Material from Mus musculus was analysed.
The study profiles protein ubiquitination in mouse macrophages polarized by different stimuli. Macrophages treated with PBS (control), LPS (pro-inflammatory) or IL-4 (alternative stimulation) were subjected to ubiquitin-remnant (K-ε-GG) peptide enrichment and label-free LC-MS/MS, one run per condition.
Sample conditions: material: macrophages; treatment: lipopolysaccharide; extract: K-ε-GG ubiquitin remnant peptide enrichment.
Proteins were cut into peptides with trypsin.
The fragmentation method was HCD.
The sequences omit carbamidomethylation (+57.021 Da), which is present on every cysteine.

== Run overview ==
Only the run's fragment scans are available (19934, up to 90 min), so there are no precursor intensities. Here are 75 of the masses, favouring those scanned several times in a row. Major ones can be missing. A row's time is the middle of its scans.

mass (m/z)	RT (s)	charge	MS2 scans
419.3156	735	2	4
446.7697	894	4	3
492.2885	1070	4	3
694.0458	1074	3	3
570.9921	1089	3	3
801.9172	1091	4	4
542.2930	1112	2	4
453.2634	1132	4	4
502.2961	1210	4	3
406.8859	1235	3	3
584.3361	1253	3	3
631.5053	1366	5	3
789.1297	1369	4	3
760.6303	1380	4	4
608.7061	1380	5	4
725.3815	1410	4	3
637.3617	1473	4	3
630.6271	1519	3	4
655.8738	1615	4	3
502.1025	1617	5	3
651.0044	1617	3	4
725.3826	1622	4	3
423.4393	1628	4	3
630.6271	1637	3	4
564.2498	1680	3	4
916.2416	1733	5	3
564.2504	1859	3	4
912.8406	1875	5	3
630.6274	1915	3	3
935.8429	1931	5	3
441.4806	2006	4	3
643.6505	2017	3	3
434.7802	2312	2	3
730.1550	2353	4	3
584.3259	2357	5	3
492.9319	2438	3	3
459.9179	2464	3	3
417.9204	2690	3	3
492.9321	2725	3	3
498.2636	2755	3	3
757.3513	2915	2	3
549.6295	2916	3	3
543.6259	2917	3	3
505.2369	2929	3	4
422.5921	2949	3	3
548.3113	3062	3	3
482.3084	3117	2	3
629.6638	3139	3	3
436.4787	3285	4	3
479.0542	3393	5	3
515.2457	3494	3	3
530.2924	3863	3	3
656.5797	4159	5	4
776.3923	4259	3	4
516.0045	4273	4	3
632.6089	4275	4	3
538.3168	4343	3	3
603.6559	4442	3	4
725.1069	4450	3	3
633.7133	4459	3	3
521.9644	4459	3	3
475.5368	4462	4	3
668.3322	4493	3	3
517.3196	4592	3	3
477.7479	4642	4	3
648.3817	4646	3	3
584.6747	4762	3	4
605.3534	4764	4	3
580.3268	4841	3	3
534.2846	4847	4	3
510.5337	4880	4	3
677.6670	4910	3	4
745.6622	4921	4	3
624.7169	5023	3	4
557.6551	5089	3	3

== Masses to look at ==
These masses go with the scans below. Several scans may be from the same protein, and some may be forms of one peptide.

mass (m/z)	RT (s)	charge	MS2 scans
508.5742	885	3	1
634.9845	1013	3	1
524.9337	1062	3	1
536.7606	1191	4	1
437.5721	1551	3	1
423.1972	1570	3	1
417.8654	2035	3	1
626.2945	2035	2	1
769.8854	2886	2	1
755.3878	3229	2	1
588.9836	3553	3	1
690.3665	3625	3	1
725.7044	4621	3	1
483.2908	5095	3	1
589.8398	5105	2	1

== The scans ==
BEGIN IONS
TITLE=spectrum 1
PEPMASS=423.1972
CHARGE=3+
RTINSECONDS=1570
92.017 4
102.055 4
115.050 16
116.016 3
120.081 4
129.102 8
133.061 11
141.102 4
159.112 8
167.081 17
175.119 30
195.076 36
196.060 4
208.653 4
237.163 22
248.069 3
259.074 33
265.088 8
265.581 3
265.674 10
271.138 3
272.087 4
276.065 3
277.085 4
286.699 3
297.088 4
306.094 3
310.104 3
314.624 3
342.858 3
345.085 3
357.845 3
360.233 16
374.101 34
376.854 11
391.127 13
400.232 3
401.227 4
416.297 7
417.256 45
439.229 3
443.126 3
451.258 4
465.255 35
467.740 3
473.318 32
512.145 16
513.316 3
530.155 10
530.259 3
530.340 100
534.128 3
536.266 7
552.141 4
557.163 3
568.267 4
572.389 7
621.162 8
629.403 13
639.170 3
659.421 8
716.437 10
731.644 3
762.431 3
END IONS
Fragment annotation:
mz,ion
530.340,y3
417.256,y2
374.101,b3-H2O
259.074,b2-H2O
175.119,y1
629.403,y4
265.674,y3++
716.437,y5
621.162,b5-H2O
102.055,a1
552.141,b4
277.085,b2
248.069,int(CS)
639.170,b5
534.128,b4-H2O
276.065,int(DC)
400.232,y2-NH3
513.316,y3-NH3
First choice: EM[Oxidation]DCSVLK[GG]R
Estimated confidence: almost certain, 99%
Source protein: Dual specificity protein phosphatase 4 (Dusp4, Q8BFV3)

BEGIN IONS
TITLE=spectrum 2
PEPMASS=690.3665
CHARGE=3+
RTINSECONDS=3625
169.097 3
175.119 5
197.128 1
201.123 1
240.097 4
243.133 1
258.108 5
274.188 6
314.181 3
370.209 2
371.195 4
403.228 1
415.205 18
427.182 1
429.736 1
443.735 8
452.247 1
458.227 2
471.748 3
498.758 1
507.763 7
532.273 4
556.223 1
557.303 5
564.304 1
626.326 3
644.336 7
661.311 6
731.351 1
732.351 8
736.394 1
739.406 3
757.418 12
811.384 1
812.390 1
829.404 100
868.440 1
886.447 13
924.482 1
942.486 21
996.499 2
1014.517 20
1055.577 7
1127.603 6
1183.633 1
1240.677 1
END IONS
Fragment annotation:
mz,ion
829.404,y7
942.486,y8
1014.517,b9
415.205,y7++
886.447,b8
757.418,b7
732.351,y6
443.735,b8++
1055.577,y9
644.336,b6
507.763,b9++
1127.603,b10
274.188,y2
661.311,y5
175.119,y1
258.108,int(EQ)
557.303,b5
240.097,int(EQ-H2O)
532.273,y4
739.406,b7-H2O
626.326,b6-H2O
471.748,y8++
169.097,int(PA)
314.181,b2
996.499,b9-H2O
370.209,b7-H2O++
458.227,b4
403.228,y3
201.123,int(SL)
498.758,b9-H2O++
1183.633,y10
812.390,y7-H2O isotope
811.384,y7-H2O
1240.677,b11
868.440,b8-H2O
243.133,int(LE)
924.482,y8-H2O
427.182,int(PAEE)
564.304,b10++
556.223,int(PAEEE)
First choice: AK[GG]GSVSLEQILPAEEEVR
Estimated confidence: almost certain, 99%
Source protein: Dual specificity protein phosphatase 4 (Dusp4, Q8BFV3)

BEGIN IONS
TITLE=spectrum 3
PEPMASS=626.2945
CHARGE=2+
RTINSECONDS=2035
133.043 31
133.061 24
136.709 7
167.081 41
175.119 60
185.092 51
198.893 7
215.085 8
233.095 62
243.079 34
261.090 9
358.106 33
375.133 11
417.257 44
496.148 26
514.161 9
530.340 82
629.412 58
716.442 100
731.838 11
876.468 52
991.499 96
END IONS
Against scan 1, this peptide measures about 16.00 Da lighter. Shared peaks include scan 1's y1, y2, y3, y4 and y5. Shifted by that mass: scan 1's b2 to 261.090.
Fragment annotation:
mz,ion
716.442,y5
991.499,y7
530.340,y3
233.095,a2
175.119,y1
629.412,y4
876.468,y6
417.257,y2
243.079,b2-H2O
358.106,b3-H2O
133.043,imm C(cam)
261.090,b2
First choice: EMDCSVLK[GG]R
Estimated confidence: almost certain, 99%
Source protein: Dual specificity protein phosphatase 4 (Dusp4, Q8BFV3)

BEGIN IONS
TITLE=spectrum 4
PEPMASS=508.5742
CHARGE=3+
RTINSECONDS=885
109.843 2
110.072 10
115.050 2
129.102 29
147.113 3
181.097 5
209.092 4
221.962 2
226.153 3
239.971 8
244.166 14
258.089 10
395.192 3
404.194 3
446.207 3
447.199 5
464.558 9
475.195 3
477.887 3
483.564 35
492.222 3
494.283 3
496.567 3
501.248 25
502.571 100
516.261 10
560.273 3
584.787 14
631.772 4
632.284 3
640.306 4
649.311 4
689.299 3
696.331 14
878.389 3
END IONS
Fragment annotation:
mz,ion
502.571,p-H2O+++
129.102,y1-H2O
501.248,y4
584.787,y8++
244.166,y2
516.261,y7++
258.089,int(PC)
110.072,imm H
631.772,b9-H2O++
209.092,b2-H2O
640.306,y9-H2O++
649.311,y9++
475.195,b4-H2O
226.153,y2-H2O
395.192,y6++
404.194,y3
689.299,b10++
147.113,y1
First choice: EPEHK[GG]CKPCPK
Estimated confidence: highly likely, 90%
Could also be: EPEHKCK[GG]PCPK, less likely, 5%
Source protein: C-type lectin domain family 12 member A (Clec12a, Q504P2)

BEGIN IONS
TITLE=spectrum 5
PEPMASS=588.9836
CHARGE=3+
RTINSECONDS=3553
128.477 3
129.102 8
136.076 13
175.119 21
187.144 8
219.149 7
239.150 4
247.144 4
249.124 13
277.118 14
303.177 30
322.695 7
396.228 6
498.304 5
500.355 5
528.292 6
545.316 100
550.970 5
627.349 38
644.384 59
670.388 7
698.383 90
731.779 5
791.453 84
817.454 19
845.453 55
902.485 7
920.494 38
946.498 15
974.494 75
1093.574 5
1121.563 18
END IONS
Fragment annotation:
mz,ion
545.316,y3
698.383,b6
791.453,y5
974.494,b8
644.384,y4
845.453,b7
627.349,b5
920.494,y6
303.177,y2
175.119,y1
817.454,a7
1121.563,b9
946.498,a8
277.118,int(FE)
249.124,int(FE-CO)
902.485,y6-H2O
219.149,int(FV-CO)
322.695,y4++
670.388,a6
396.228,y5++
528.292,y3-NH3
1093.574,a9
498.304,b4
247.144,int(FV)
239.150,b2-NH3
First choice: VRLEEAFEFVK[GG]QR
Estimated confidence: almost certain, 99%
Source protein: Dual specificity protein phosphatase 4 (Dusp4, Q8BFV3)

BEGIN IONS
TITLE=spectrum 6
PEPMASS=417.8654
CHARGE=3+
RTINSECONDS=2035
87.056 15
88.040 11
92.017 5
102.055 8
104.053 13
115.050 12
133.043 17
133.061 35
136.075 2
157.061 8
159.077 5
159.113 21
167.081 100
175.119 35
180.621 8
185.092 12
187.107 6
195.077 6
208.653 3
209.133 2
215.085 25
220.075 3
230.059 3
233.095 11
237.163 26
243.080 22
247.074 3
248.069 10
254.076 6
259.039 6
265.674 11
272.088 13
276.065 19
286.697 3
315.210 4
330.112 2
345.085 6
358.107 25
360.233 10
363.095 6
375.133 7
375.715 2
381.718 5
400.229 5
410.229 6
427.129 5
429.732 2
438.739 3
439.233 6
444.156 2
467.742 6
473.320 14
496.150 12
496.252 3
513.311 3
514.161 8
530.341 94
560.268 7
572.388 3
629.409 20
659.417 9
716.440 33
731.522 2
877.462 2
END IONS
Same neutral mass as scan 3, in a different charge state and at about the same time. The peaks in common include scan 3's y1, y3, y4 and y5.
Fragment annotation:
mz,ion
530.341,y3
175.119,y1
716.440,y5
358.107,b3-H2O
243.080,b2-H2O
629.409,y4
133.043,imm C(cam)
104.053,imm M
88.040,imm D
265.674,y3++
233.095,a2
102.055,a1
345.085,int(DCS-H2O)
363.095,int(DCS)
400.229,y2-NH3
315.210,y4++
438.739,y6++
496.252,y7++
513.311,y3-NH3
209.133,y2++
429.732,y6-H2O++
First choice: EMDCSVLK[GG]R
Estimated confidence: almost certain, 99%
Source protein: Dual specificity protein phosphatase 4 (Dusp4, Q8BFV3)

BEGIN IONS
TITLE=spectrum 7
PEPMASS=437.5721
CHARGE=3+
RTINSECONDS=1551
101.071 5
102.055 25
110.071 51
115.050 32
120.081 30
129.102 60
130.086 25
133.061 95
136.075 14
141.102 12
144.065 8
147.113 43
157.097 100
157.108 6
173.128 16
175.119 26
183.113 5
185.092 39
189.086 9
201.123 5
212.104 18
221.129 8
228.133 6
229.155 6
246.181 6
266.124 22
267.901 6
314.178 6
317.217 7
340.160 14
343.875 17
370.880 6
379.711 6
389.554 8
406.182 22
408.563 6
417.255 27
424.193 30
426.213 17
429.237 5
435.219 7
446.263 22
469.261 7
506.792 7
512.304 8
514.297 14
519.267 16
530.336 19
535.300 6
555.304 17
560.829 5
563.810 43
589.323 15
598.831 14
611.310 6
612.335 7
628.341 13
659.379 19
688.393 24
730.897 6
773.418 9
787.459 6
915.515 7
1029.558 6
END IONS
Fragment annotation:
mz,ion
157.097,a2
129.102,y1-H2O
563.810,y9++
147.113,y1
185.092,b2
102.055,imm E
130.086,y1-NH3
688.393,y5
446.263,y4
555.304,y9-NH3++
340.160,int(PNQ)
317.217,y3
612.335,y10++
915.515,y7
787.459,y6
408.563,y10+++
246.181,y2
229.155,y2-NH3
1029.558,y8
429.237,y4-NH3
101.071,imm Q
First choice: SPPNQVK[GG]EAVK
Estimated confidence: almost certain, 99%
Source protein: Aldose reductase-related protein 2 (Akr1b8, P45377)

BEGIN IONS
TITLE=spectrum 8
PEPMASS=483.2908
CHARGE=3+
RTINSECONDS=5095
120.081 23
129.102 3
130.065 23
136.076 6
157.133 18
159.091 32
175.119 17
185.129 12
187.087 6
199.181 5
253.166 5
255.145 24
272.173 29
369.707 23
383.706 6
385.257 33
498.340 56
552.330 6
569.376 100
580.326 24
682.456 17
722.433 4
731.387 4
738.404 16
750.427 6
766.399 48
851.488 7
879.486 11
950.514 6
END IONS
Fragment annotation:
mz,ion
569.376,y5
498.340,y4
766.399,b5
385.257,y3
159.091,imm W
272.173,y2
255.145,y2-NH3
580.326,b4
120.081,imm F
157.133,int(LA-CO)
682.456,y6
175.119,y1
738.404,a5
185.129,int(LA)
879.486,b6
851.488,a6
383.706,b5++
950.514,b7
136.076,imm Y
552.330,a4
253.166,b2-NH3
First choice: LRYFWLALLPR
Estimated confidence: almost certain, 99%
Source protein: C-type lectin domain family 12 member A (Clec12a, Q504P2)

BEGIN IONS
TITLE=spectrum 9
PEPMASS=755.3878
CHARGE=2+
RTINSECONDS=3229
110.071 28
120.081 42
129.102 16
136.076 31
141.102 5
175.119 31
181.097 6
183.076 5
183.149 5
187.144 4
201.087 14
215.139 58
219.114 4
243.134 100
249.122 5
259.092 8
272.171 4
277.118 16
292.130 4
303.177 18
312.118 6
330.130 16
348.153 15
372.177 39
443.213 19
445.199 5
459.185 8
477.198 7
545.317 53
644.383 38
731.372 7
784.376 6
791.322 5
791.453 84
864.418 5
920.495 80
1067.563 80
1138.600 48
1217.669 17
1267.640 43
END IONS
Compared with scan 5, the neutral mass is about 255.17 Da lighter. Recurring here: that scan's y1, y2, y3, y4, y5 and y6. Moved by the same mass: scan 5's b4 to 243.134 (b2 here), b5 to 372.177 (b3 here), b6 to 443.213 (b4 here).
Fragment annotation:
mz,ion
243.134,b2
791.453,y5
1067.563,y7
920.495,y6
215.139,a2
545.317,y3
1138.600,y8
1267.640,y9
120.081,imm F
372.177,b3
644.383,y4
175.119,y1
443.213,b4
303.177,y2
277.118,int(FE)
330.130,int(EEA)
348.153,int(EAF)
201.087,int(EA)
259.092,int(EE)
477.198,int(EEAF)
312.118,int(EEA-H2O)
249.122,int(FE-CO)
183.076,int(EA-H2O)
219.114,int(AF)
First choice: LEEAFEFVK[GG]QR
Estimated confidence: almost certain, 99%
Source protein: Dual specificity protein phosphatase 4 (Dusp4, Q8BFV3)

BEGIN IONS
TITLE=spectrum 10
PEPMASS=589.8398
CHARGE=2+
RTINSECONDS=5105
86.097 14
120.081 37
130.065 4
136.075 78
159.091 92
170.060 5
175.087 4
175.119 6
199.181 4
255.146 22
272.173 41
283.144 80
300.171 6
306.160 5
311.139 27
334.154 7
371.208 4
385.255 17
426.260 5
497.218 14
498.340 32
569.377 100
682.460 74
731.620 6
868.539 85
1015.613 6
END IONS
Relative to scan 8, this peptide measures about 269.19 Da lighter. The peaks in common include that scan's y1, y2, y3, y4, y5 and y6. Shifted by that mass: scan 8's b4 to 311.139 (b2 here), b5 to 497.218 (b3 here).
Fragment annotation:
mz,ion
569.377,y5
159.091,imm W
868.539,y7
283.144,a2
136.075,imm Y
682.460,y6
272.173,y2
120.081,imm F
498.340,y4
311.139,b2
255.146,y2-NH3
385.255,y3
86.097,imm L/I
497.218,b3
334.154,int(FW)
300.171,int(WL)
1015.613,y8
175.119,y1
426.260,y7-NH3++
306.160,int(FW-CO)
371.208,int(WLA)
First choice: YFWLALLPR
Estimated confidence: almost certain, 99%
Source protein: C-type lectin domain family 12 member A (Clec12a, Q504P2)

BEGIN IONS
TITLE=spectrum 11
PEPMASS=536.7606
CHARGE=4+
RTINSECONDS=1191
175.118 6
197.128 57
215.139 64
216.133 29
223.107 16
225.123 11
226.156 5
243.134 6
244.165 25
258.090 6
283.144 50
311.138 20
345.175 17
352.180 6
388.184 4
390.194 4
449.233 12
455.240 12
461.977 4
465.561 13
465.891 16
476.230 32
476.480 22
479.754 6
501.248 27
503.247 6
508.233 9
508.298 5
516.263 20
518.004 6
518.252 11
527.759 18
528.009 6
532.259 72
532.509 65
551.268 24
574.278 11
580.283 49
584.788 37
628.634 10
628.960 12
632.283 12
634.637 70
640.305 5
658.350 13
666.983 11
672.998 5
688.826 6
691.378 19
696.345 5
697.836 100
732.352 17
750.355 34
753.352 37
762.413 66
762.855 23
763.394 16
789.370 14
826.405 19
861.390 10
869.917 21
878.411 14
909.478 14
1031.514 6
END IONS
Against scan 4, the neutral mass is about 620.31 Da heavier. Shared peaks include scan 4's y2, y4, y7++ and y8++.
Fragment annotation:
mz,ion
697.836,y10++
532.259,p-H2O++++
634.637,y14+++
532.509,p-NH3++++
215.139,a2
580.283,y13+++
584.788,y8++
753.352,y11-H2O++
476.230,y14++++
216.133,int(SK)
501.248,y4
244.165,y2
551.268,y12+++
476.480,y14++++ isotope
869.917,y13++
516.263,y7++
826.405,y12++
345.175,int(SKE)
732.352,b6-H2O
465.891,y10+++ isotope
789.370,y6
465.561,y10+++
225.123,b2-H2O
688.826,y10-H2O++
258.090,int(PC)
1031.514,y7
243.134,b2
226.156,y2-H2O
640.305,y9-H2O++
388.184,b3-H2O
390.194,y8+++
First choice: ELYSKEPEHK[GG]CKPCPK
Estimated confidence: almost certain, 98%
Source protein: C-type lectin domain family 12 member A (Clec12a, Q504P2)

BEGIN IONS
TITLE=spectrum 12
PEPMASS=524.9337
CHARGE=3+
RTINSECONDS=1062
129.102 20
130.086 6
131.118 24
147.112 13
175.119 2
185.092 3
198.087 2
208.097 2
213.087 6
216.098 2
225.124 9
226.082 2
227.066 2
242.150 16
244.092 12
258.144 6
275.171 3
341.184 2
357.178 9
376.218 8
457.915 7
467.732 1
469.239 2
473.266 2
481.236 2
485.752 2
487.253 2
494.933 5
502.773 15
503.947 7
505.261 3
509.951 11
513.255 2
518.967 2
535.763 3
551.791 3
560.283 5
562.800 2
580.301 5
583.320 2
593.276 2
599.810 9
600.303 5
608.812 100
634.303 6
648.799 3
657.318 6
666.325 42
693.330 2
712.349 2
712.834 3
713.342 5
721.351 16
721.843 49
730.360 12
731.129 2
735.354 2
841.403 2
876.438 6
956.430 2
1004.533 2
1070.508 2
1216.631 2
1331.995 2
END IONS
Fragment annotation:
mz,ion
608.812,y9++
721.843,y11-NH3++
666.325,y10++
129.102,y1-H2O
242.150,b2
721.351,y11-H2O++
502.773,y7++
147.112,y1
244.092,int(QD)
730.360,y11++
599.810,y9-H2O++
357.178,b3
225.124,b2-NH3
376.218,y3
876.438,y6
130.086,y1-NH3
634.303,y5
657.318,y10-H2O++
258.144,y2-NH3
213.087,int(DP)
560.283,y8++
600.303,y9-NH3++
275.171,y2
185.092,int(DP-CO)
505.261,y4
341.184,int(PDK)
487.253,y4-H2O
1004.533,y7
583.320,int(PDKK[GG])
1216.631,y9
841.403,int(PDKK[GG]EE)
216.098,int(QD-CO)
First choice: IQDPDKK[GG]EETQK
Estimated confidence: highly likely, 95%
Source protein: C-type lectin domain family 12 member A (Clec12a, Q504P2)

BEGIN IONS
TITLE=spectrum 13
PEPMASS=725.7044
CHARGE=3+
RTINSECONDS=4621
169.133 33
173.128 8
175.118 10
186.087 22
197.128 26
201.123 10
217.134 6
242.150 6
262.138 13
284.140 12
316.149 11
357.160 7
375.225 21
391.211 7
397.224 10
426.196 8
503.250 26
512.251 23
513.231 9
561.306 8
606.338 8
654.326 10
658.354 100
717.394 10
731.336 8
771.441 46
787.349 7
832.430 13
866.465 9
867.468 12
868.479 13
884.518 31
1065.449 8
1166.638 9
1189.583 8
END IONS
Fragment annotation:
mz,ion
658.354,y5
771.441,y6
169.133,a2
884.518,y7
197.128,b2
512.251,int(PWLD)
375.225,y3
262.138,y2
284.140,int(PW)
397.224,int(LPW)
513.231,int(PVNDS)
426.196,int(PVND)
561.306,y4
First choice: VPVNDSFCEK[GG]ILPWLDK with an M+1 precursor
Estimated confidence: highly likely, 90%
Source protein: Map kinase phosphatase-M A1 isoform (Dusp16, Q99MG6)

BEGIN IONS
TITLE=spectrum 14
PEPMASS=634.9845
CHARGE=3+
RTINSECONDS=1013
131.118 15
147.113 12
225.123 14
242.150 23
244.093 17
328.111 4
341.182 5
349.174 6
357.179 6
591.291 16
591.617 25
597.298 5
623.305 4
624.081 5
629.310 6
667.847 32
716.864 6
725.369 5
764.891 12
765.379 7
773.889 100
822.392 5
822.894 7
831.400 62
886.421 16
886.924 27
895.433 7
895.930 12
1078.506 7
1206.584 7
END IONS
Relative to scan 12, this peptide measures about 330.15 Da heavier. The peaks in common include that scan's b2, b3 and y1. Shifted by that mass, divided by the ion's charge: scan 12's y6 to 1206.584 (y9 here), y7++ to 667.847 (y10++ here), y8++ to 725.369 (y11++ here), y9++ to 773.889 (y12++ here), y10++ to 831.400 (y13++ here).
Fragment annotation:
mz,ion
773.889,y12++
831.400,y13++
667.847,y10++
886.924,y14-NH3++
242.150,b2
244.093,int(QD)
886.421,y14-H2O++
225.123,b2-NH3
147.113,y1
764.891,y12-H2O++
895.930,y14++ isotope
895.433,y14++
822.894,y13-NH3++
765.379,y12-NH3++
1206.584,y9
1078.506,y8
349.174,y3
629.310,p-NH3+++
357.179,b3
341.182,int(PDK)
822.392,y13-H2O++
725.369,y11++
328.111,int(DPD)
First choice: IQDPDKKEETQK[GG]SDK
Estimated confidence: more likely than not, 80%
Could also be: IQDPDKK[GG]EETQKSDK, less likely, 10%
Source protein: C-type lectin domain family 12 member A (Clec12a, Q504P2)

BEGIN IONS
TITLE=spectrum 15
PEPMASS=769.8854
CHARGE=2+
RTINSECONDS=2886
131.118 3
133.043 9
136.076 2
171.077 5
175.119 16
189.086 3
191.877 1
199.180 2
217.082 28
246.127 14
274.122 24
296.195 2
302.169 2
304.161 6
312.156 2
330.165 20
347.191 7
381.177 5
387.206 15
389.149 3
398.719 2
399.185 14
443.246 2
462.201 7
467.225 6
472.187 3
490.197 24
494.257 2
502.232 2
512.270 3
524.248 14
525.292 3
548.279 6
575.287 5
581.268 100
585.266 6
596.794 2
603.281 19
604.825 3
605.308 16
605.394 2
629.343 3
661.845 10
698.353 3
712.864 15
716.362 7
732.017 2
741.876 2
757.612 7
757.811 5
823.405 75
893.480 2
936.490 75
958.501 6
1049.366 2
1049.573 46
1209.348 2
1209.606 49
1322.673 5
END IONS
Fragment annotation:
mz,ion
581.268,y5
823.405,y6
936.490,y7
1209.606,y9
1049.573,y8
217.082,b2
490.197,b4
274.122,int(IC)
330.165,b3
603.281,b5
175.119,y1
605.308,y9++
387.206,int(ICL)
524.248,y4
246.127,int(IC-CO)
661.845,y10++
133.043,imm C(cam)
716.362,b6
462.201,a4
467.225,y3
304.161,y2
958.501,b7
585.266,b5-H2O
575.287,a5
389.149,int(DIC)
189.086,a2
472.187,b4-H2O
525.292,y8++
629.343,int(CLLK[GG])
698.353,b6-H2O
302.169,a3
596.794,y9-NH3++
136.076,imm Y
312.156,b3-H2O
502.232,int(DICL)
First choice: TDICLLK[GG]GGYER
Estimated confidence: almost certain, 99%
Source protein: Dual specificity protein phosphatase 4 (Dusp4, Q8BFV3)

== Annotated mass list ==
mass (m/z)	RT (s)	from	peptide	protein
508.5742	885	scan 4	EPEHK[GG]CKPCPK (site uncertain)	Clec12a
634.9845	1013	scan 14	IQDPDKKEETQK[GG]SDK (site uncertain)	Clec12a
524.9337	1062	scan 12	IQDPDKK[GG]EETQK	Clec12a
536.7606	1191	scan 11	ELYSKEPEHK[GG]CKPCPK	Clec12a
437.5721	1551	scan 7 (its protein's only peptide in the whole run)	SPPNQVK[GG]EAVK	Akr1b8 (rests on one peptide)
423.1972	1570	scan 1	EM[Oxidation]DCSVLK[GG]R	Dusp4
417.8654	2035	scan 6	EMDCSVLK[GG]R	Dusp4
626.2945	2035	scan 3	EMDCSVLK[GG]R	Dusp4
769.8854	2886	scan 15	TDICLLK[GG]GGYER	Dusp4
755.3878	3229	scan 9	LEEAFEFVK[GG]QR	Dusp4
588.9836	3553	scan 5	VRLEEAFEFVK[GG]QR	Dusp4
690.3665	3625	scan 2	AK[GG]GSVSLEQILPAEEEVR	Dusp4
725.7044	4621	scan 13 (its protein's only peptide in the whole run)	VPVNDSFCEK[GG]ILPWLDK with an M+1 precursor	Dusp16 (rests on one peptide)
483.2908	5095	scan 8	LRYFWLALLPR	Clec12a
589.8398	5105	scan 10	YFWLALLPR	Clec12a

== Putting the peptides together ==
- Scans 1, 2, 3, 5, 6, 9 and 15: 5 peptides of Dual specificity protein phosphatase 4 (Dusp4, Q8BFV3). These scans cover residues 9-17, 81-98, 142-153 and 305-317 of its 398 residues.
- Scans 4, 8, 10, 11, 12 and 14: 6 peptides of C-type lectin domain family 12 member A (Clec12a, Q504P2). These scans cover residues 12-26, 120-135 and 185-195 of its 267 residues.